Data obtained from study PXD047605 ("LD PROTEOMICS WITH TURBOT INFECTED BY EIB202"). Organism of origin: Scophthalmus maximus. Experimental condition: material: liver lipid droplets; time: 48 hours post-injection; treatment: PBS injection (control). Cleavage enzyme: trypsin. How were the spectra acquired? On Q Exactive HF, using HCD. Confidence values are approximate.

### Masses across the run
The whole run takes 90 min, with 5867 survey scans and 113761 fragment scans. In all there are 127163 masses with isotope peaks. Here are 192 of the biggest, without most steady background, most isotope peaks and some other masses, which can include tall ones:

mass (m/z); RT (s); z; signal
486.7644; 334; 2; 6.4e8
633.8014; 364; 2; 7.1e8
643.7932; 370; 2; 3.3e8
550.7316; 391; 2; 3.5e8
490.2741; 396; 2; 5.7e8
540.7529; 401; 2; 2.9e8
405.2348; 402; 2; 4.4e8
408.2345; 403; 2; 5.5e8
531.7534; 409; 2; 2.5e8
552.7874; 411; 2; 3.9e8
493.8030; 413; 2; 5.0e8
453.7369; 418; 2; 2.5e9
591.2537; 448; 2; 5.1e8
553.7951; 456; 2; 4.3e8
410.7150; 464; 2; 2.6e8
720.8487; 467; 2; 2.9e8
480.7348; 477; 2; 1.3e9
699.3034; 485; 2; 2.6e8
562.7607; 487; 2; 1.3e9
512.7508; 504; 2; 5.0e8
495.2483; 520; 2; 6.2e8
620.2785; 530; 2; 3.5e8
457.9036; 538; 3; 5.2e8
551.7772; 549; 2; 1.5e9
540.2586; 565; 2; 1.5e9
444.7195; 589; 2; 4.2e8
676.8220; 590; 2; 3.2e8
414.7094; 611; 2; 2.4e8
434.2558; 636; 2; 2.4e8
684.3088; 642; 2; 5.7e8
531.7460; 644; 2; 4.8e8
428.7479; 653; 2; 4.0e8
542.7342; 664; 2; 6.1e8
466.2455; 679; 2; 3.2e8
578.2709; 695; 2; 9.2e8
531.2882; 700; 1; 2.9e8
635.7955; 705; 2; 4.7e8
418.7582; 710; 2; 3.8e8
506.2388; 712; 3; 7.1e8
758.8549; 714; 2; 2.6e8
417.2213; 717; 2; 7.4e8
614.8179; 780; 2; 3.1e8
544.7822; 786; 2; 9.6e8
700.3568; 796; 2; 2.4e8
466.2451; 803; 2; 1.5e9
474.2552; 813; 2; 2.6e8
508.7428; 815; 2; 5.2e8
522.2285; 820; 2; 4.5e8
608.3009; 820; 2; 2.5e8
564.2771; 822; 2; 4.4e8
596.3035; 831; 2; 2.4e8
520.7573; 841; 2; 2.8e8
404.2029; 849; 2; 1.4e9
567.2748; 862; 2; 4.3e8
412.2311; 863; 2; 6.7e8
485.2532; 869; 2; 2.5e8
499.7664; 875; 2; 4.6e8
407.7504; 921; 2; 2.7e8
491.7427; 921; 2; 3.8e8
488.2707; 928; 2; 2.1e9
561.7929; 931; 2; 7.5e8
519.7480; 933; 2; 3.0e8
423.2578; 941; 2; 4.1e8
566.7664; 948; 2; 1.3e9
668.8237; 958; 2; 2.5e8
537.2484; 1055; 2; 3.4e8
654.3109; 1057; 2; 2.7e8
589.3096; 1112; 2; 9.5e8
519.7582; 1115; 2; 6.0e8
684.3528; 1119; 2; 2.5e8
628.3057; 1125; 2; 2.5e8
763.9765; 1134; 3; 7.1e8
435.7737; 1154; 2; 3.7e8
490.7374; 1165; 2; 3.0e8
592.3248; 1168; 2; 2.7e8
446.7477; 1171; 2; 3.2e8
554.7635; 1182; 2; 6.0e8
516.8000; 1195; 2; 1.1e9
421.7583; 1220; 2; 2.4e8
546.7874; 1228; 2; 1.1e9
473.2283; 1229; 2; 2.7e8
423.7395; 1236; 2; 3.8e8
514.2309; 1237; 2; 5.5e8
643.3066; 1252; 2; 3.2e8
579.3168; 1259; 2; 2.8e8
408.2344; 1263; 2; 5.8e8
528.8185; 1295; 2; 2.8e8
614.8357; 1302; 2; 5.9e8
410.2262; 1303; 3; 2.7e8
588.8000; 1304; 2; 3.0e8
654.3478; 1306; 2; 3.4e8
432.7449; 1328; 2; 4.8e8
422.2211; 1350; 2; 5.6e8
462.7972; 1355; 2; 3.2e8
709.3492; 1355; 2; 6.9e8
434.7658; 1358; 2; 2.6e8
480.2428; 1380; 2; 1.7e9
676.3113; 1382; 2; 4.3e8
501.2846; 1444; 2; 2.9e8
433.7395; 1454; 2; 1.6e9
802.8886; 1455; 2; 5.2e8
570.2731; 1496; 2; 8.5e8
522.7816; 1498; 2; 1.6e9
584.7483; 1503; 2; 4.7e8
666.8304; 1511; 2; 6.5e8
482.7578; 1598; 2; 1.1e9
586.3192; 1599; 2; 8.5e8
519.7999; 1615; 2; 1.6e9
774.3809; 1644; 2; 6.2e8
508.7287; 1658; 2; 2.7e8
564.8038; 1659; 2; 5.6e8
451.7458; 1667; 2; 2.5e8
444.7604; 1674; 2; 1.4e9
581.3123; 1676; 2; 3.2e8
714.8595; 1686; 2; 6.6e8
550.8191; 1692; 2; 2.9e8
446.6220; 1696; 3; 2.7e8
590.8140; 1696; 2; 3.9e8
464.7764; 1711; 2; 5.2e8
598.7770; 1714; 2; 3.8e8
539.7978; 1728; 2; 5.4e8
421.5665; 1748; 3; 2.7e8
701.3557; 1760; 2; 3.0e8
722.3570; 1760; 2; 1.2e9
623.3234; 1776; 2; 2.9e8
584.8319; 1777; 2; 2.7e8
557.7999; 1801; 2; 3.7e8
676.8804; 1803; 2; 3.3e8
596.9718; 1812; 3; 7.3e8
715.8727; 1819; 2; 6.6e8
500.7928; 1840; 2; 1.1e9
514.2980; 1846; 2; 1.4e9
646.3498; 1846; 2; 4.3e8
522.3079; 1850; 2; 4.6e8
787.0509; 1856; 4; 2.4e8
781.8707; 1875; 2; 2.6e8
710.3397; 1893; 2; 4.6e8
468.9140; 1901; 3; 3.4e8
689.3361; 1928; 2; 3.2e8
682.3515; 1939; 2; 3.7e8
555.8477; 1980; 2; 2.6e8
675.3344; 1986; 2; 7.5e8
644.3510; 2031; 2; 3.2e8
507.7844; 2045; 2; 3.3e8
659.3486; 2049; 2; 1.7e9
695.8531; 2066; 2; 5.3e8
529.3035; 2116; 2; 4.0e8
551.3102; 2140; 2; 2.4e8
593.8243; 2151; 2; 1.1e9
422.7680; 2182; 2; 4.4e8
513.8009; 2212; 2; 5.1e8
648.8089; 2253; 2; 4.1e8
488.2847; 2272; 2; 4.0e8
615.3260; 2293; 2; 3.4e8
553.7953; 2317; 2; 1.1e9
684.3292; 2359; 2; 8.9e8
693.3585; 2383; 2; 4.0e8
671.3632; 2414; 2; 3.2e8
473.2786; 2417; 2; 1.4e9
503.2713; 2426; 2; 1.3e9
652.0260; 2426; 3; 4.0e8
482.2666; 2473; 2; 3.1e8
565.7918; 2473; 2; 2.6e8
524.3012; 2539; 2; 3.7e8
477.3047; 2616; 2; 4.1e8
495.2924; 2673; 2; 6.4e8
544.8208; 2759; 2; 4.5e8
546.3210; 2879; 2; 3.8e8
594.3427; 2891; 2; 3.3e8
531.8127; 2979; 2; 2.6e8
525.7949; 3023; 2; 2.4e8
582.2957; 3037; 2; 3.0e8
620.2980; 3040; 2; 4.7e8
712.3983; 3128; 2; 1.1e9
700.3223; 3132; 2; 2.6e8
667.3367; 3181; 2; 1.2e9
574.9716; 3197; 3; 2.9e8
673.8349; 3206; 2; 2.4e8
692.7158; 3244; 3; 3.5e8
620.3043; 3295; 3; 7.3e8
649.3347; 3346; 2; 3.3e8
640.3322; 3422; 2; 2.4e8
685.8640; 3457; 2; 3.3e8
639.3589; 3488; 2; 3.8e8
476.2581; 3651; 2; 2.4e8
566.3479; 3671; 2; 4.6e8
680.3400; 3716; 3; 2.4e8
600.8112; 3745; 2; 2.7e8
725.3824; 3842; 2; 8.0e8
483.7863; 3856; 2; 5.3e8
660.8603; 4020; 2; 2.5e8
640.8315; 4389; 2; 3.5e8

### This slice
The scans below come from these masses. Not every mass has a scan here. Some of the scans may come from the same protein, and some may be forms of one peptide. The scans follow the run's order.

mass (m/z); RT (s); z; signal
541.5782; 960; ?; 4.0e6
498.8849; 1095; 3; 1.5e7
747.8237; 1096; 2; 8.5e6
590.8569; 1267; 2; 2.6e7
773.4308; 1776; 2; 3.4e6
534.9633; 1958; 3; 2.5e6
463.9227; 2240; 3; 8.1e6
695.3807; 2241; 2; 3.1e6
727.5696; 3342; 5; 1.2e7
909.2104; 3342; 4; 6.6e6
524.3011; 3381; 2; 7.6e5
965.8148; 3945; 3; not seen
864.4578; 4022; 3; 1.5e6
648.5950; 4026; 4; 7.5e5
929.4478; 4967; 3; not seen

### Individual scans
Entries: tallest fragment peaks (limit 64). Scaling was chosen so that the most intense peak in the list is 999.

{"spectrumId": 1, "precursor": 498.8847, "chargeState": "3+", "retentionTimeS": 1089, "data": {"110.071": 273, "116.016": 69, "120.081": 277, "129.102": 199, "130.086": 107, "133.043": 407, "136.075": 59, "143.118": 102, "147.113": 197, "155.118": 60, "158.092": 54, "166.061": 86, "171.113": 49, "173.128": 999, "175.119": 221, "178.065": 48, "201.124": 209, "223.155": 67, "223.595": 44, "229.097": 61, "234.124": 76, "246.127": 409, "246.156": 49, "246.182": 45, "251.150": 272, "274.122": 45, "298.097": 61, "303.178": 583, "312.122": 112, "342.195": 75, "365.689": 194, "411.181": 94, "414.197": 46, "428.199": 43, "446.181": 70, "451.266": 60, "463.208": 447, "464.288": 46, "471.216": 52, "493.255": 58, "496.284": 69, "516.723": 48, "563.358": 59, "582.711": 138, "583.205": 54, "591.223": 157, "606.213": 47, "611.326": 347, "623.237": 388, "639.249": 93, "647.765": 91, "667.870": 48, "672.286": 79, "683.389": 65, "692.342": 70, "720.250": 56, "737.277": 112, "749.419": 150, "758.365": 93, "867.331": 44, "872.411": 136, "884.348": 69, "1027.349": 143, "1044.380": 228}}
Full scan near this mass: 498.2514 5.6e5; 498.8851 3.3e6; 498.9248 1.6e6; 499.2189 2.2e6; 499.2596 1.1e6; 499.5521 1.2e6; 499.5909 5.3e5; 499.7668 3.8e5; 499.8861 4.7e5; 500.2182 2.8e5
Ions assigned: y1 +R (175.12), y2 +A (246.16), y3 +G (303.18), y4 +C(cam) (463.21), y5 +C(cam) (623.24), y5 2+ (312.12), y6 +N (737.28), y7 +F (884.35), y8 +C(cam) (1044.38), y9 2+ +H (591.22), y10 2+ +L (647.77), b2 +SL (201.12), b4 +LH (451.27), b6 +C(cam)F (758.37), b7 +N (872.41), b8 2+ +C(cam) (516.72), y1-NH3 (158.09), y4-NH3 (446.18), y4-NH3 2+ (223.60), y5-NH3 (606.21), y6-NH3 (720.25), y7-NH3 (867.33), y8-NH3 (1027.35), y9-NH3 2+ (582.71), y10-NH3 2+ (639.25), b7-NH3 2+ (428.20), a2 (173.13), int. LH-CO (223.16), int. LH (251.15), int. HC(cam) (298.10), int. LHC(cam) (411.18), H immonium (110.07), F immonium (120.08), C(cam) immonium (133.04)
Candidate peptides:
1. SLLHC(cam)FNC(cam)C(cam)GAR (99%)
Protein: long-chain-fatty-acid--CoA ligase (F2P81_009300, A0A6A4SUB2)

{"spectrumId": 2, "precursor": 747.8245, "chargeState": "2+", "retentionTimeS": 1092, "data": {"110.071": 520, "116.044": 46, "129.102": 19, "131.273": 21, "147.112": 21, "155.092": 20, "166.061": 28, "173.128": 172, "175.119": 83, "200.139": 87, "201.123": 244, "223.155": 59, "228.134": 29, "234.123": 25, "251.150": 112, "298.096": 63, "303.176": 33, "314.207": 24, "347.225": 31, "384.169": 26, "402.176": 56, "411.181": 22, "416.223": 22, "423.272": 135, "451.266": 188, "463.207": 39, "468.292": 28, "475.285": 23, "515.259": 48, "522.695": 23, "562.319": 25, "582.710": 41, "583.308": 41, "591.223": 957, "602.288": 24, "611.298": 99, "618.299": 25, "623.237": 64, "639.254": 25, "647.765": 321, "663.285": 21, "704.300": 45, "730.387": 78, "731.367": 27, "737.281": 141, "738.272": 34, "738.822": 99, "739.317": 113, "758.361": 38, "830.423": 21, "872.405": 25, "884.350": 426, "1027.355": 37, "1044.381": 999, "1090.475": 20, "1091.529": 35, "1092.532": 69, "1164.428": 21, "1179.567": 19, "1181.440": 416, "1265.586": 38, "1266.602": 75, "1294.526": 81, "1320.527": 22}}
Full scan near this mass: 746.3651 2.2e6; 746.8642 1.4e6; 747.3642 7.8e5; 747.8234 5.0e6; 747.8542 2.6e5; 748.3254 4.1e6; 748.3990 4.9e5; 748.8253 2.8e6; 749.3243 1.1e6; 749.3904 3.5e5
Same neutral mass as scan 1, in a different charge state and at about the same time. The peaks in common include that scan's y3, y4, y5, y6, y7, y8, y9 2+ and y10 2+.
Ions assigned: y1 +R (175.12), y3 +GA (303.18), y4 +C(cam) (463.21), y5 +C(cam) (623.24), y6 +N (737.28), y7 +F (884.35), y8 +C(cam) (1044.38), y8 2+ (522.70), y9 +H (1181.44), y9 2+ (591.22), y10 +L (1294.53), y10 2+ (647.77), b2 +SL (201.12), b3 +L (314.21), b4 +H (451.27), b5 +C(cam) (611.30), b6 +F (758.36), b7 +N (872.41), b11 (1320.53), y8-NH3 (1027.36), y9-NH3 2+ (582.71), y10-NH3 2+ (639.25), a2 (173.13), a4 (423.27), precursor-H2O 2+ (738.82), precursor-NH3 2+ (739.32), int. LH-CO (223.16), int. LH (251.15), int. HC(cam) (298.10), int. LHC(cam) (411.18), H immonium (110.07)
Candidate peptides:
1. SLLHC(cam)FNC(cam)C(cam)GAR (99%)
Protein: long-chain-fatty-acid--CoA ligase (F2P81_009300, A0A6A4SUB2)

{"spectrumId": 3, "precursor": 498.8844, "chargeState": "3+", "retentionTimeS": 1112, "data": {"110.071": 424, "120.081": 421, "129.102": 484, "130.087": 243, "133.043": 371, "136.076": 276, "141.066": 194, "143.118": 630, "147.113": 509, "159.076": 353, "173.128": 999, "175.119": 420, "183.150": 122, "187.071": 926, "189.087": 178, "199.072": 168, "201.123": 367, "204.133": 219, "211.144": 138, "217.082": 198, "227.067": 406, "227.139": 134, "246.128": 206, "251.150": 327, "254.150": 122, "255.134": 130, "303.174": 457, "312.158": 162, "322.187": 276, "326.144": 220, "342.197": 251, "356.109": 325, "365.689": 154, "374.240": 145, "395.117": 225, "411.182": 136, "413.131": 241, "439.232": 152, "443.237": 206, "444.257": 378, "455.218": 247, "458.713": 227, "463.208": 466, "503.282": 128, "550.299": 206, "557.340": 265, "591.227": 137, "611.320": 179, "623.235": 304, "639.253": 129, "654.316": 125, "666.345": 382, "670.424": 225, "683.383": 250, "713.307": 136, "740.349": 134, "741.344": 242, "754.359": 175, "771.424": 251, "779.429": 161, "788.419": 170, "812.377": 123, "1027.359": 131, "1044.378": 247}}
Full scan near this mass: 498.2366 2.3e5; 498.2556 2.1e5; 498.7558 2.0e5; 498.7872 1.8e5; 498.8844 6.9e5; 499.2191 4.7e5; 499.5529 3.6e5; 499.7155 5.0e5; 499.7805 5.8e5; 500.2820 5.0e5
The same precursor as scan 1 and at about the same time. Recurring here: scan 1's b2, y1, y3, y4, y5, y8 and y9 2+.
Ions assigned: y1 +R (175.12), y3 +GA (303.17), y4 +C(cam) (463.21), y5 +C(cam) (623.24), y8 +C(cam)FN (1044.38), y9 2+ +H (591.23), b2 +SL (201.12), y8-NH3 (1027.36), y10-NH3 2+ (639.25), b6-H2O (740.35), a2 (173.13), int. LHC(cam) (411.18), H immonium (110.07), F immonium (120.08), C(cam) immonium (133.04)
Candidate peptides:
1. SLLHC(cam)FNC(cam)C(cam)GAR (99%)
Protein: long-chain-fatty-acid--CoA ligase (F2P81_009300, A0A6A4SUB2)

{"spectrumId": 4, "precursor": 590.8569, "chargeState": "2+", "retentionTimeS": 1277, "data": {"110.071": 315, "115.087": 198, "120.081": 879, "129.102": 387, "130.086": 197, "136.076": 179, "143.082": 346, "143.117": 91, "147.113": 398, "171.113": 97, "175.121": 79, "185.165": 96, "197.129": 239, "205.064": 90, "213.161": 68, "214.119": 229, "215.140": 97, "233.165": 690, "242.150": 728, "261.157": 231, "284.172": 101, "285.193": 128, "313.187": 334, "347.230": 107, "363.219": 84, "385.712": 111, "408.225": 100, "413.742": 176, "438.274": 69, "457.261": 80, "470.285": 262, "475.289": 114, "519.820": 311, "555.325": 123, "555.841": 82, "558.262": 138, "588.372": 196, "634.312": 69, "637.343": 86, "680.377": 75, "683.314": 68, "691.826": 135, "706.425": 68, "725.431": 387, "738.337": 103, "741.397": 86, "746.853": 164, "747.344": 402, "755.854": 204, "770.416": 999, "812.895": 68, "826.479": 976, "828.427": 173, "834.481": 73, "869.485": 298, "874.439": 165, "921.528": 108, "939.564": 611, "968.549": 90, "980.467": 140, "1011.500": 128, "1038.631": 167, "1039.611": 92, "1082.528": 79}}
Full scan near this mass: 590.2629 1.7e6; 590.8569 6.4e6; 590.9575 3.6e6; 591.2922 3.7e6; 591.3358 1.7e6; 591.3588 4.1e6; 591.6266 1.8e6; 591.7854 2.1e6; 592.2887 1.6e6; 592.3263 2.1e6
Ions assigned: y1 +K (147.11), y3 +SL (347.23), y4 +Q (475.29), y5 +L (588.37), y6 +H (725.43), y6 2+ (363.22), y7 +T (826.48), y7 2+ (413.74), y8 +I (939.56), y8 2+ (470.29), y9 +V (1038.63), y9 2+ (519.82), b2 +AA (143.08), b3 +V (242.15), b7 (706.43), b8 +Q (834.48), y1-H2O (129.10), y1-NH3 (130.09), b5-H2O (438.27), a2 (115.09), int. AV-CO (143.12), int. AV (171.11), int. VI-CO (185.17), int. IT-H2O (197.13), int. VI (213.16), int. IT (215.14), H immonium (110.07)
Candidate peptides:
1. AAVITHLQSLK (99%)
Protein: long-chain-fatty-acid--CoA ligase (F2P81_009300, A0A6A4SUB2)

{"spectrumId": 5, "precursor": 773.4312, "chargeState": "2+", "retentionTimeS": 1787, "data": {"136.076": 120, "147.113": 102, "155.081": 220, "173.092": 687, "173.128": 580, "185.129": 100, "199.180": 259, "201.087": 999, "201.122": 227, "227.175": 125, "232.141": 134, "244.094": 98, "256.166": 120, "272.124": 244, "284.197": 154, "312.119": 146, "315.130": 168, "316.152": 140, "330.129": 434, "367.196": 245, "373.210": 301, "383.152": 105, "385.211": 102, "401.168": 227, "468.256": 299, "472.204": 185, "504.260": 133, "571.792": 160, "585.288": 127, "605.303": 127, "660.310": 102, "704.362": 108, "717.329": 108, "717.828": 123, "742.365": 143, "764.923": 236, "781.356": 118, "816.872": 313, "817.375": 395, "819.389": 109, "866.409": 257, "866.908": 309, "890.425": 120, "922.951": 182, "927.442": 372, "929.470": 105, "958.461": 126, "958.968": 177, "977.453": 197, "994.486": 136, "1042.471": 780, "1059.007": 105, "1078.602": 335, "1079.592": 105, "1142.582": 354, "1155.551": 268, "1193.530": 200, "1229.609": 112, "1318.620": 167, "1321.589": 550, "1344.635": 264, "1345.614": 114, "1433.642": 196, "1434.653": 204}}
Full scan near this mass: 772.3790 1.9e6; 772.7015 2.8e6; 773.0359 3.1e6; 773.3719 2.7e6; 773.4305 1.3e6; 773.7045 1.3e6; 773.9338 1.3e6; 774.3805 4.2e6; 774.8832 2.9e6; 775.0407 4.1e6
Ions assigned: y2 +GR (232.14), y9 (1078.60), b4 (468.26), precursor-NH3 2+ (764.92)
Candidate peptides:
1. RVPDKPFVVFEGR (60%)
2. other (40%)
Protein: long-chain-fatty-acid--CoA ligase (F2P81_009300, A0A6A4SUB2), if the peptide is right
Likely interfering peptide: ILGADTSADLEETGR (2+, m/z 774.38): b2 (227.18), b3 (284.20), y6 (704.36), y7 (819.39), y8 (890.43), y9 (977.45), y11 (1193.53), y13 (1321.59)

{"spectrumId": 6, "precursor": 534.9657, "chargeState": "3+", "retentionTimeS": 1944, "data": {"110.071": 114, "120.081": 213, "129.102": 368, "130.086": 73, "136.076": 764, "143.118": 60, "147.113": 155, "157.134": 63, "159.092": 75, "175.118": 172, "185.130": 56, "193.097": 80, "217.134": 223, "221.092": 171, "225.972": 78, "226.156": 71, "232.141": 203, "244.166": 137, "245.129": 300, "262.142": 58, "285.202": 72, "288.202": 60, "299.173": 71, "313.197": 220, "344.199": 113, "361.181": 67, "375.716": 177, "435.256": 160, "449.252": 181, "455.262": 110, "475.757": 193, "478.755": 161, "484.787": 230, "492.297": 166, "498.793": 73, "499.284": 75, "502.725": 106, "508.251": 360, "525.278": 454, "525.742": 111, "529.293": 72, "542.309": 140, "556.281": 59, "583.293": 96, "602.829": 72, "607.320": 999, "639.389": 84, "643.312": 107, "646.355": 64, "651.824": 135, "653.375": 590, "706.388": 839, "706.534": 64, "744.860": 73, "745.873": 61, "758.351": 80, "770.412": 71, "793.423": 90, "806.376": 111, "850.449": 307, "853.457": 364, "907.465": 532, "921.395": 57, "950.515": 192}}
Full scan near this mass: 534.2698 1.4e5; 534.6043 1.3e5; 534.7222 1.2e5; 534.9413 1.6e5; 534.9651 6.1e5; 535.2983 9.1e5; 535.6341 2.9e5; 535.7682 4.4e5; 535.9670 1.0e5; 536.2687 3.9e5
Ions assigned: y1 +R (175.12), y2 +G (232.14), y3 +E (361.18), y4 +F (508.25), y5 +V (607.32), y6 +V (706.39), y7 +F (853.46), y8 +P (950.52), y8 2+ (475.76), b2 +(cam)-RV (313.20), b4 +PD (525.28), b5 +K (653.38), b6 2+ +P (375.72), b7 2+ +F (449.25), b8 2+ +V (498.79), a2 (285.20), precursor-NH3 3+ (529.29), int. PF-CO (217.13), int. KP (226.16), int. PF (245.13), int. PFV (344.20), F immonium (120.08)
Candidate peptides:
1. (cam)-RVPDKPFVVFEGR (70%)
2. other (30%)
Protein: long-chain-fatty-acid--CoA ligase (F2P81_009300, A0A6A4SUB2), if the peptide is right

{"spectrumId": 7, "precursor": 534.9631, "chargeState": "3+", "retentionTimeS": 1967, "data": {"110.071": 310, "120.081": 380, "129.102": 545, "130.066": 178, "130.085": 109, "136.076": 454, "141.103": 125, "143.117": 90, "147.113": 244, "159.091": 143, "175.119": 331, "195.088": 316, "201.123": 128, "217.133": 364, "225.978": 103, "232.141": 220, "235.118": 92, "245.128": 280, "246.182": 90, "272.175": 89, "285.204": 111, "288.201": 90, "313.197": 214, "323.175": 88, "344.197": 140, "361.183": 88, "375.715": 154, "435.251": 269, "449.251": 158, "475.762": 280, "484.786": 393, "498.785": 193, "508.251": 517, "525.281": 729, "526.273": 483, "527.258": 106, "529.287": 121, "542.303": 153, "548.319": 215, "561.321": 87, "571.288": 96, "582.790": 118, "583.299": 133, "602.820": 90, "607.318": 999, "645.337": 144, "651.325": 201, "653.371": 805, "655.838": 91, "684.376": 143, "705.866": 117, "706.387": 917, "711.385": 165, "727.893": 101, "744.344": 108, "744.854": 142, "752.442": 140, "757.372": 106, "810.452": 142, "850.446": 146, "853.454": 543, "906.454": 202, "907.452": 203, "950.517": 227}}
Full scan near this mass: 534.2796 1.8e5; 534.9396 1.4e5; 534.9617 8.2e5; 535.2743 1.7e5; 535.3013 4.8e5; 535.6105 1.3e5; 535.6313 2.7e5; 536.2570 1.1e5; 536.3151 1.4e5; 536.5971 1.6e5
Ions assigned: y1 +R (175.12), y2 +G (232.14), y3 +E (361.18), y4 +F (508.25), y5 +V (607.32), y6 +V (706.39), y7 +F (853.45), y8 +P (950.52), y8 2+ (475.76), b2 +(cam)-RV (313.20), b4 +PD (525.28), b5 +K (653.37), b6 2+ +P (375.72), b7 2+ +F (449.25), b8 2+ +V (498.79), b9 2+ +V (548.32), a2 (285.20), precursor-NH3 3+ (529.29), int. PF-CO (217.13), int. PF (245.13), int. PFV (344.20), int. PDKPFV (684.38), F immonium (120.08)
Candidate peptides:
1. (cam)-RVPDKPFVVFEGR (70%)
2. other (30%)
Protein: long-chain-fatty-acid--CoA ligase (F2P81_009300, A0A6A4SUB2), if the peptide is right

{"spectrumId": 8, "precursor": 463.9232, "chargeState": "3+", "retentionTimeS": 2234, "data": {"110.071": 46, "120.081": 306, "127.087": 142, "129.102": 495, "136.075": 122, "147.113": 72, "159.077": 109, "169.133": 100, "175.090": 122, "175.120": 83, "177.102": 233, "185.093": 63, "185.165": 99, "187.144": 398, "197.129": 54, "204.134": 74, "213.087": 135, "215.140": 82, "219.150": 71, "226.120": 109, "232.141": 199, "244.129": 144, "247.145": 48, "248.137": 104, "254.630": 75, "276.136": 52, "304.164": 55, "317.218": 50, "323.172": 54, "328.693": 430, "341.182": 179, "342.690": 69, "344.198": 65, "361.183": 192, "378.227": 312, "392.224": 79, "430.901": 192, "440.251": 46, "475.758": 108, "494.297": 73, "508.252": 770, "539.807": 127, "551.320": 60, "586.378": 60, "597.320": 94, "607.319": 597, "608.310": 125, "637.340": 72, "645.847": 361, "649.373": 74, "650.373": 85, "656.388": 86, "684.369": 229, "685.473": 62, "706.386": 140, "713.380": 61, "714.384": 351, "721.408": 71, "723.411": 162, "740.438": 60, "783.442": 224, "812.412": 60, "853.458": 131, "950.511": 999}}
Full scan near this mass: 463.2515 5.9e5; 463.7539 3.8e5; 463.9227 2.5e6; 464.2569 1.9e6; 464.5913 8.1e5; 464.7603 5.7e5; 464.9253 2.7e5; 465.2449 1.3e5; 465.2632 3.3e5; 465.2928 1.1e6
Ions assigned: y1 +R (175.12), y2 +G (232.14), y3 +E (361.18), y4 +F (508.25), y4 2+ (254.63), y5 +V (607.32), y5 2+ (304.16), y6 +V (706.39), y7 +F (853.46), y8 +P (950.51), y8 2+ (475.76), y9 2+ +K (539.81), y10 2+ +D (597.32), y11 2+ +P (645.85), y11 3+ (430.90), b2 +VP (197.13), b4 +DK (440.25), b6 +PF (684.37), b6 2+ (342.69), b7 +V (783.44), b7 2+ (392.22), y11-NH3 2+ (637.34), a2 (169.13), int. PD-CO (185.09), int. PD (213.09), int. FV-CO (219.15), int. DK (244.13), int. FV (247.15), int. PDK (341.18), int. PFV (344.20), F immonium (120.08)
Candidate peptides:
1. VPDKPFVVFEGR (99%)
Protein: long-chain-fatty-acid--CoA ligase (F2P81_009300, A0A6A4SUB2)

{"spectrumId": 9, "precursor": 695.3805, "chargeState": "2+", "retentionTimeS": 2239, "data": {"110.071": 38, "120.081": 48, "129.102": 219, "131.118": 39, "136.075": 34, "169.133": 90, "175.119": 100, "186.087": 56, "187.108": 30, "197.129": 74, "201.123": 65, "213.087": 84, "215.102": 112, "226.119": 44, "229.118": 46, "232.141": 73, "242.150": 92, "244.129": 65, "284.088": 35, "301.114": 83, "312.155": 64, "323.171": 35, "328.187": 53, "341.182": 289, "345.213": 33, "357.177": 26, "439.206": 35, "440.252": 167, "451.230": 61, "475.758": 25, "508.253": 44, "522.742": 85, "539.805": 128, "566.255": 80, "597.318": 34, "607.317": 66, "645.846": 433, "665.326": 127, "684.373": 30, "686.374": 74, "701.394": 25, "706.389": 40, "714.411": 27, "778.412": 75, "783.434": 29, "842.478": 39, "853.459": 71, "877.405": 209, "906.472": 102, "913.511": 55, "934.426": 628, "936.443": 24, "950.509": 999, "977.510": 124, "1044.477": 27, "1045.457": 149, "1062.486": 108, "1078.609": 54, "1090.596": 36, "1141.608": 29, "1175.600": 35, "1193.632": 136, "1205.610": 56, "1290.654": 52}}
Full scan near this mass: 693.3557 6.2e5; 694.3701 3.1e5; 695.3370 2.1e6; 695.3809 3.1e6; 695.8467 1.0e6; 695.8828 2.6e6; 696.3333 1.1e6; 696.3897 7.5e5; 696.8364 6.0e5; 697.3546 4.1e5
The same neutral mass as scan 8, in a different charge state and at about the same time. Recurring here: that scan's y5, y6, y7, y8, y8 2+, y9 2+, y10 2+ and y11 2+.
Ions assigned: y1 +R (175.12), y2 +G (232.14), y4 +FE (508.25), y5 +V (607.32), y6 +V (706.39), y7 +F (853.46), y8 +P (950.51), y8 2+ (475.76), y9 +K (1078.61), y9 2+ (539.81), y10 +D (1193.63), y10 2+ (597.32), y11 2+ +P (645.85), b2 +VP (197.13), b3 +D (312.16), b4 +K (440.25), b6 +PF (684.37), b7 +V (783.43), b10-NH3 (1141.61), a2 (169.13), precursor-H2O 2+ (686.37), int. PD (213.09), int. DK (244.13), int. PDK (341.18), F immonium (120.08)
Candidate peptides:
1. VPDKPFVVFEGR (99%)
Protein: long-chain-fatty-acid--CoA ligase (F2P81_009300, A0A6A4SUB2)
Likely interfering peptide: GQDLAQLM(ox)TEIR (2+, m/z 695.85): b2 (186.09), b3 (301.11), y5 (665.33), y6 (778.41), y7 (906.47), y8 (977.51), y9 (1090.60)

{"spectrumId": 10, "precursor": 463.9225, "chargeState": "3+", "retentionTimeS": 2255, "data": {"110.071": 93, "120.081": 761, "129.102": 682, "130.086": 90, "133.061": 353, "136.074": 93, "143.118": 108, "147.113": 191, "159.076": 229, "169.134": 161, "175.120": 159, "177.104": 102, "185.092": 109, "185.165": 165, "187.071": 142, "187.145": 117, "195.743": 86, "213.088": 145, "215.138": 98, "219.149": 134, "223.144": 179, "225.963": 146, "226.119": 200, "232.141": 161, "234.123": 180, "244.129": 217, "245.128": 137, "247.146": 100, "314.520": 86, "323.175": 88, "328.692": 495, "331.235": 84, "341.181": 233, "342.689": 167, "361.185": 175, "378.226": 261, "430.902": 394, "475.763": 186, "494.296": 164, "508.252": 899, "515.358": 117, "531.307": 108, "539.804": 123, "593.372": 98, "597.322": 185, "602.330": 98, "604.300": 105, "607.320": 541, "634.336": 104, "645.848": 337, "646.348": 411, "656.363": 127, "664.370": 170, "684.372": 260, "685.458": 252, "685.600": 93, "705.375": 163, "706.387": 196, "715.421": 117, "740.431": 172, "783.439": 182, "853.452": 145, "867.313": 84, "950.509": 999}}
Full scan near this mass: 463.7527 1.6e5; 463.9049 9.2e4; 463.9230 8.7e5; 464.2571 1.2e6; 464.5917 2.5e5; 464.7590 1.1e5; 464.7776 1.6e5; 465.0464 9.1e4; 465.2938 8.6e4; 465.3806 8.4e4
Same neutral mass as scan 9, at another charge and at about the same time. The peaks in common include scan 9's y5, y6, y7, y8, y8 2+, y9 2+, y10 2+ and y11 2+.
Ions assigned: y1 +R (175.12), y2 +G (232.14), y3 +E (361.19), y4 +F (508.25), y5 +V (607.32), y6 +V (706.39), y7 +F (853.45), y8 +P (950.51), y8 2+ (475.76), y9 2+ +K (539.80), y10 2+ +D (597.32), y11 2+ +P (645.85), y11 3+ (430.90), b6 (684.37), b6 2+ (342.69), b7 +V (783.44), a2 (169.13), int. EG-CO (159.08), int. PD-CO (185.09), int. EG (187.07), int. PD (213.09), int. FV-CO (219.15), int. DK (244.13), int. PF (245.13), int. FV (247.15), int. PDK (341.18), F immonium (120.08), y11 2+ M+1 (646.35)
Candidate peptides:
1. VPDKPFVVFEGR (99%)
Protein: long-chain-fatty-acid--CoA ligase (F2P81_009300, A0A6A4SUB2)

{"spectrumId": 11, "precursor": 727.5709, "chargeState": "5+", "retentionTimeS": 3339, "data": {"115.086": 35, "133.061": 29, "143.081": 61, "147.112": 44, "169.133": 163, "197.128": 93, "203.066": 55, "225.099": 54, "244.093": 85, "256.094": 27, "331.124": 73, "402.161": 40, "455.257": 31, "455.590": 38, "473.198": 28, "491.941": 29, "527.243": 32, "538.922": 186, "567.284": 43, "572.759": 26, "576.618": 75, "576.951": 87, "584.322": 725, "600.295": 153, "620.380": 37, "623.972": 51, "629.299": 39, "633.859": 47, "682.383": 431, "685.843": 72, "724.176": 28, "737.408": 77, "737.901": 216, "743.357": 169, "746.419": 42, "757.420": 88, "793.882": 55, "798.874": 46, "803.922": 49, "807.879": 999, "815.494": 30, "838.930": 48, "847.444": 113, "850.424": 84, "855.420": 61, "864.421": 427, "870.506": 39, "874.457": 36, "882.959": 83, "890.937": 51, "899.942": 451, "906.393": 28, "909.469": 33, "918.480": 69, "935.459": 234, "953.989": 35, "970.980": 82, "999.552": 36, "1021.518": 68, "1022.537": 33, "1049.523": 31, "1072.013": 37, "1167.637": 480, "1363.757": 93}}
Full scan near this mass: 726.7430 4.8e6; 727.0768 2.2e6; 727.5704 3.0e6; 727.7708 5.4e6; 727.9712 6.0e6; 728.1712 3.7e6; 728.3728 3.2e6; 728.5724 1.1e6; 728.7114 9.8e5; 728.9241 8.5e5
Ions assigned: y1 +K (147.11), y7 (757.42), y8 +L (870.51), y9 +E (999.55), y11 +PA (1167.64), y11 2+ (584.32), y12 2+ +V (633.86), y13 +P (1363.76), y13 2+ (682.38), y13 3+ (455.26), y14 2+ +Q (746.42), y15 2+ +D (803.92), y16 2+ +S (847.44), y17 2+ +A (882.96), y18 2+ +A (918.48), y19 2+ +A (953.99), b2 +SH (225.10), b10 2+ (572.76), b11 2+ +L (629.30), b12 2+ +L (685.84), b13 2+ +D (743.36), b14 2+ +E (807.88), b14 3+ (538.92), b15 2+ +I (864.42), b15 3+ (576.62), b16 2+ +A (899.94), b16 3+ (600.30), b17 2+ +A (935.46), b17 3+ (623.97), b18 2+ +A (970.98), b20 2+ +SD (1072.01), b24 3+ (855.42), y14-H2O 2+ (737.41), y14-NH3 2+ (737.90), y16-NH3 2+ (838.93), y17-NH3 2+ (874.46), y18-H2O 2+ (909.47), b14-H2O 2+ (798.87), b16-H2O 2+ (890.94), int. AA-CO (115.09), int. AA (143.08), int. PV-CO (169.13), int. PV (197.13), int. SD (203.07), int. DQ (244.09), int. SDQ (331.12), int. ASDQ (402.16), y13 3+ M+1 (455.59), b15 3+ M+1 (576.95)
Candidate peptides:
1. SHSEHTQVHTLLDEIAAASDQPVPAELHATTSLK (99%)
Protein: long-chain-fatty-acid--CoA ligase (F2P81_009300, A0A6A4SUB2)

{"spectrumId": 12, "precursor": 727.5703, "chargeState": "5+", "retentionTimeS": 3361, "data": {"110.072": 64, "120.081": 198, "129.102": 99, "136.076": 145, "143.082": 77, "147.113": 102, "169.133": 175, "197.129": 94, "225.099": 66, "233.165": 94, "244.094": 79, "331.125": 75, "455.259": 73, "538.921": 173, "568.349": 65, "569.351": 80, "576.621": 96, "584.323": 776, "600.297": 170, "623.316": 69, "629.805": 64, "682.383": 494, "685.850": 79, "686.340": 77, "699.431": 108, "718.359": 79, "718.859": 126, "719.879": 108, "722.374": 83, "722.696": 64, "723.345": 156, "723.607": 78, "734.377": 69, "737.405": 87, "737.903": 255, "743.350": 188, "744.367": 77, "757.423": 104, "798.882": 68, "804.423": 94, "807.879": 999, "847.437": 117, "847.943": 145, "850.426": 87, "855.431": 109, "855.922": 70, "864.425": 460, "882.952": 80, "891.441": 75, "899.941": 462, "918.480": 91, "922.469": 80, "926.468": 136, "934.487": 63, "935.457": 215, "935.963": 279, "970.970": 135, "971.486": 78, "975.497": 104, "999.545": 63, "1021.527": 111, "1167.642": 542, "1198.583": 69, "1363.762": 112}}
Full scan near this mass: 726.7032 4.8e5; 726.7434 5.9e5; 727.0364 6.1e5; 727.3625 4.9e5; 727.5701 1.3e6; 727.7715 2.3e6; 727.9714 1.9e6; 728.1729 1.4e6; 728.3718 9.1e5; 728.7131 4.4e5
The same precursor as scan 11 and at about the same time. The peaks in common include scan 11's y11, y11 2+, y13, y13 2+, y13 3+, y16 2+, y17 2+ and y18 2+.
Ions assigned: y1 +K (147.11), y7 (757.42), y9 +EL (999.55), y11 +PA (1167.64), y11 2+ (584.32), y13 +PV (1363.76), y13 2+ (682.38), y13 3+ (455.26), y16 2+ +SDQ (847.44), y17 2+ +A (882.95), y18 2+ +A (918.48), b2 +SH (225.10), b12 2+ (685.85), b13 2+ +D (743.35), b14 2+ +E (807.88), b14 3+ (538.92), b15 2+ +I (864.43), b15 3+ (576.62), b16 2+ +A (899.94), b16 3+ (600.30), b17 2+ +A (935.46), b18 2+ +A (970.97), b24 3+ (855.43), y1-H2O (129.10), y14-H2O 2+ (737.41), y14-NH3 2+ (737.90), b14-H2O 2+ (798.88), b15-NH3 2+ (855.92), b16-NH3 2+ (891.44), b17-H2O 2+ (926.47), int. AA (143.08), int. PV-CO (169.13), int. PV (197.13), int. DQ (244.09), int. SDQ (331.13), H immonium (110.07), y16 2+ M+1 (847.94), b17 2+ M+1 (935.96)
Candidate peptides:
1. SHSEHTQVHTLLDEIAAASDQPVPAELHATTSLK (90%)
Protein: long-chain-fatty-acid--CoA ligase (F2P81_009300, A0A6A4SUB2)

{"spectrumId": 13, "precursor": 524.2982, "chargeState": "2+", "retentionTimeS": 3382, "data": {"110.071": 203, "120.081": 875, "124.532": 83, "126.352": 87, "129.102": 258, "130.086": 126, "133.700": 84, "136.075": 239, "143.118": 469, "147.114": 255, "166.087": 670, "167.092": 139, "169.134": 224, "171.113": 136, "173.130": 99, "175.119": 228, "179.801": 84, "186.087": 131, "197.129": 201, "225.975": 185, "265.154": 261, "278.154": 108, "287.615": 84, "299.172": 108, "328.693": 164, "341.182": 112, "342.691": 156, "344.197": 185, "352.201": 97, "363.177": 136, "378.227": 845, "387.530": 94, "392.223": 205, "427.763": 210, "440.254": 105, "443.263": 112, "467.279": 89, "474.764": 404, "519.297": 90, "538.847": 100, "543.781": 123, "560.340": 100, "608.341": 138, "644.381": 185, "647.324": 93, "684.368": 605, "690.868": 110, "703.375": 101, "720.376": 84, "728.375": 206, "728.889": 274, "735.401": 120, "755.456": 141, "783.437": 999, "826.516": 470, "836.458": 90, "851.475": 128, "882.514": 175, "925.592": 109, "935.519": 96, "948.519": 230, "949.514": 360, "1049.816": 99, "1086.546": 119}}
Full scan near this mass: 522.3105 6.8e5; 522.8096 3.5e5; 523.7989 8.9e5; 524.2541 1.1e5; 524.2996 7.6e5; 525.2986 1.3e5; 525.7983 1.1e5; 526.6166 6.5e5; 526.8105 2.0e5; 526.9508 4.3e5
Against scan 10, this peptide measures about 342.16 Da lighter. Recurring here: that scan's b6, b6 2+ and b7. Moved by the same mass, divided by the ion's charge: scan 10's y4 to 166.09 (y1 here), y5 to 265.15 (y2 here), y8 to 608.34 (y5 here), y11 2+ to 474.76 (y8 2+ here).
Ions assigned: y1 +F (166.09), y2 +V (265.15), y5 +PFV (608.34), y7 +DK (851.48), y8 +P (948.52), y8 2+ (474.76), b2 +VP (197.13), b4 +DK (440.25), b6 +PF (684.37), b6 2+ (342.69), b7 +V (783.44), b7 2+ (392.22), b8 +V (882.51), b5-H2O (519.30), a2 (169.13), int. PDK (341.18), int. PFV (344.20), int. PFVV (443.26), F immonium (120.08), y1 M+1 (167.09)
Candidate peptides:
1. VPDKPFVVF (98%)
Protein: long-chain-fatty-acid--CoA ligase (F2P81_009300, A0A6A4SUB2)

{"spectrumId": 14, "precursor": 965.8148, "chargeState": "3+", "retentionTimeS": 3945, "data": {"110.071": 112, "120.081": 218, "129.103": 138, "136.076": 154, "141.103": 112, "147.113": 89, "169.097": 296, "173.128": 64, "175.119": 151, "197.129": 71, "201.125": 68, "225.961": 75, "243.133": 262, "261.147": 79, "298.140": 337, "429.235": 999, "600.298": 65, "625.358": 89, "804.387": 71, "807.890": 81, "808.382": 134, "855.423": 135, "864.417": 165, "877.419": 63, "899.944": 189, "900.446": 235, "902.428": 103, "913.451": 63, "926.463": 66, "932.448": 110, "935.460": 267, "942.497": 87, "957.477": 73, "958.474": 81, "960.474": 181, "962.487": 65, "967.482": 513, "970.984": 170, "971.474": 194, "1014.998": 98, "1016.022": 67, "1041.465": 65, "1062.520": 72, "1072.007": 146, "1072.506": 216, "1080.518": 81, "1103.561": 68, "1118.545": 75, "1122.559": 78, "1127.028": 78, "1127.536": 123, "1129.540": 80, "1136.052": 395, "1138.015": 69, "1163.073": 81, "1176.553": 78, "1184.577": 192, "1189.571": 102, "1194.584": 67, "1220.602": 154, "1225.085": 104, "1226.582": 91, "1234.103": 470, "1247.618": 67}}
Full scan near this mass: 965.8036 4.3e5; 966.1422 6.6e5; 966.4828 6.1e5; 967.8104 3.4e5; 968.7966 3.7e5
Compared with scan 12, this peptide measures about 738.39 Da lighter. The peaks in common include that scan's b14 2+, b15 2+, b16 2+, b17 2+ and b18 2+. Shifted by that mass: that scan's y9 to 261.15 (y2 here), y13 to 625.36 (y6 here).
Ions assigned: y2 +EL (261.15), y4 +PA (429.24), y6 +PV (625.36), b14 2+ (807.89), b15 2+ +I (864.42), b16 2+ +A (899.94), b17 2+ +A (935.46), b18 2+ +A (970.98), b20 2+ +SD (1072.01), b21 2+ +Q (1136.05), b22 2+ +P (1184.58), b23 2+ +V (1234.10), y2-H2O (243.13), y11-NH3 (1080.52), b15-H2O 2+ (855.42), b17-H2O 2+ (926.46), b18-NH3 2+ (962.49), b21-H2O 2+ (1127.03), b21-NH3 2+ (1127.54), b23-H2O 2+ (1225.09), int. PA-CO (141.10), int. PA (169.10), int. PV (197.13), int. PAE (298.14), H immonium (110.07), b16 2+ M+1 (900.45), b20 2+ M+1 (1072.51)
Candidate peptides:
1. SHSEHTQVHTLLDEIAAASDQPVPAEL (90%)
Protein: long-chain-fatty-acid--CoA ligase (F2P81_009300, A0A6A4SUB2)

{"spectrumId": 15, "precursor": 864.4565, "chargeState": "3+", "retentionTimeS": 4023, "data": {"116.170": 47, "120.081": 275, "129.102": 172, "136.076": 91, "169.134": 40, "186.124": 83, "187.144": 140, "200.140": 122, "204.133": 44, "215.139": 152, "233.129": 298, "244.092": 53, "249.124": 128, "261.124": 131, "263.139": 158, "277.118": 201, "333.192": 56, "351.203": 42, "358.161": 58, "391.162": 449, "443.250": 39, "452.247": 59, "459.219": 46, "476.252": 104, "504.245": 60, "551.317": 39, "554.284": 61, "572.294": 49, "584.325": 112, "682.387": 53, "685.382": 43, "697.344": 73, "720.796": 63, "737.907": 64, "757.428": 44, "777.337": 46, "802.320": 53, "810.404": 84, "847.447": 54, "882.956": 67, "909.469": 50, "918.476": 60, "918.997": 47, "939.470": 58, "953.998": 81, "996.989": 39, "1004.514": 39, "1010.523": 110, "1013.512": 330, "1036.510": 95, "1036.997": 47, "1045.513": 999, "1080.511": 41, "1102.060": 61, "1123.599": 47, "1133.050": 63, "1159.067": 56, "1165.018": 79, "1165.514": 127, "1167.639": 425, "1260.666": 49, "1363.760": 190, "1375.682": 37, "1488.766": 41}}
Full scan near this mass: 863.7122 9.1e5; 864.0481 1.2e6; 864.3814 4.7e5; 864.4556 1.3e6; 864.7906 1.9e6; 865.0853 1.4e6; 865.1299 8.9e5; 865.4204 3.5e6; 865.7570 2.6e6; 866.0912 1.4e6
Compared with scan 12, the neutral mass is about 1042.47 Da lighter. The peaks in common include scan 12's y7, y11, y11 2+, y13, y13 2+, y16 2+, y17 2+ and y18 2+.
Ions assigned: y7 (757.43), y11 (1167.64), y11 2+ (584.33), y13 +PV (1363.76), y13 2+ (682.39), y16 2+ +SDQ (847.45), y17 2+ +A (882.96), y18 2+ +A (918.48), y19 2+ +A (954.00), y20 2+ +I (1010.52), b2 +TL (215.14), b4 +LD (443.25), b5 +E (572.29), b6 +I (685.38), y1-H2O (129.10), y14-NH3 2+ (737.91), y18-H2O 2+ (909.47), b5-H2O (554.28), b20-NH3 2+ (1013.51), a2 (187.14), int. LDE (358.16)
Candidate peptides:
1. TLLDEIAAASDQPVPAELHATTSLK (90%)
Protein: long-chain-fatty-acid--CoA ligase (F2P81_009300, A0A6A4SUB2)

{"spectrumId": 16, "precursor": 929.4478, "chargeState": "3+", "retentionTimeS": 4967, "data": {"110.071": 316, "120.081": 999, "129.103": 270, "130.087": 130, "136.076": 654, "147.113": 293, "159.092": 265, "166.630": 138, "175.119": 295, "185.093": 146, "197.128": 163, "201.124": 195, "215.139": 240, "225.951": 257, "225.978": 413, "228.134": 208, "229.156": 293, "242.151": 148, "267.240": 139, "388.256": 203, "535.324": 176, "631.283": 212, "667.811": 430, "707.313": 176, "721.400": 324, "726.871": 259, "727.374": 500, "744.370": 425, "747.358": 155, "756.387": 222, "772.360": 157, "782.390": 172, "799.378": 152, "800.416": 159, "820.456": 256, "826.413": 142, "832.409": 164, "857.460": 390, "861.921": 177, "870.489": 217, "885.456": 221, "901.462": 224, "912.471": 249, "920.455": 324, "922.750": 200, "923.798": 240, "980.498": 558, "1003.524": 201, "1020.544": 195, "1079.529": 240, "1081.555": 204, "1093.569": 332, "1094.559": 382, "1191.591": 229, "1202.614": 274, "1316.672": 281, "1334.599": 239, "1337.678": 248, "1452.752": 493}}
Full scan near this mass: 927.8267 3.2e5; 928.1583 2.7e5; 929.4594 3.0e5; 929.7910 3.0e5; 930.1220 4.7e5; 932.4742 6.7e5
Ions assigned: y1 +K (147.11), y4 +GLA (388.26), y5 +F (535.32), y6 +W (721.40), y7 +V (820.46), y8 +C(cam) (980.50), y9 +L (1093.57), y12 +PDF (1452.75), y12 2+ (726.87), b6 (631.28), b7 +L (744.37), b8 +L (857.46), b12 (1334.60), b12 2+ (667.81), y1-H2O (129.10), y1-NH3 (130.09), y2-NH3 (201.12), y11-H2O (1337.68), y13-H2O 2+ (782.39), int. GLA (242.15), F immonium (120.08), W immonium (159.09)
Candidate peptides:
1. KGDC(cam)VALLM(ox)SNEPDFLC(cam)VWFGLAK (90%)
Protein: long-chain-fatty-acid--CoA ligase (F2P81_009300, A0A6A4SUB2)

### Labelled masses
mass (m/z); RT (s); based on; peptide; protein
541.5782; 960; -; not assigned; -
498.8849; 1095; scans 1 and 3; SLLHC(cam)FNC(cam)C(cam)GAR; long-chain-fatty-acid--CoA ligase (A0A6A4SUB2)
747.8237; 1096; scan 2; SLLHC(cam)FNC(cam)C(cam)GAR; long-chain-fatty-acid--CoA ligase (A0A6A4SUB2)
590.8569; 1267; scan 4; AAVITHLQSLK; long-chain-fatty-acid--CoA ligase (A0A6A4SUB2)
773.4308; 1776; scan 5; RVPDKPFVVFEGR (uncertain); long-chain-fatty-acid--CoA ligase (A0A6A4SUB2), if the peptide is right
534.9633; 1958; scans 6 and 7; (cam)-RVPDKPFVVFEGR (uncertain); long-chain-fatty-acid--CoA ligase (A0A6A4SUB2), if the peptide is right
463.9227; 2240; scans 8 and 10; VPDKPFVVFEGR; long-chain-fatty-acid--CoA ligase (A0A6A4SUB2)
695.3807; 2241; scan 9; VPDKPFVVFEGR; long-chain-fatty-acid--CoA ligase (A0A6A4SUB2)
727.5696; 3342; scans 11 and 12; SHSEHTQVHTLLDEIAAASDQPVPAELHATTSLK; long-chain-fatty-acid--CoA ligase (A0A6A4SUB2)
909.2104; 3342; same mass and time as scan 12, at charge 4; SHSEHTQVHTLLDEIAAASDQPVPAELHATTSLK; long-chain-fatty-acid--CoA ligase (A0A6A4SUB2)
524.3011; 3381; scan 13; VPDKPFVVF; long-chain-fatty-acid--CoA ligase (A0A6A4SUB2)
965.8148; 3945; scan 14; SHSEHTQVHTLLDEIAAASDQPVPAEL; long-chain-fatty-acid--CoA ligase (A0A6A4SUB2)
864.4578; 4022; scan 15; TLLDEIAAASDQPVPAELHATTSLK; long-chain-fatty-acid--CoA ligase (A0A6A4SUB2)
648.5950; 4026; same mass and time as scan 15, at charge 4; TLLDEIAAASDQPVPAELHATTSLK; long-chain-fatty-acid--CoA ligase (A0A6A4SUB2)
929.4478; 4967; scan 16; KGDC(cam)VALLM(ox)SNEPDFLC(cam)VWFGLAK; long-chain-fatty-acid--CoA ligase (A0A6A4SUB2)

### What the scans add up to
- Scans 1, 2, 3, 4, 8, 9, 10, 11, 12, 13, 14, 15 and 16: 8 peptides of long-chain-fatty-acid--CoA ligase (F2P81_009300, A0A6A4SUB2). These scans cover residues 301-312, 338-361, 377-388, 419-452 and 469-479 of its 855 residues. Scans 5, 6 and 7 may belong here too.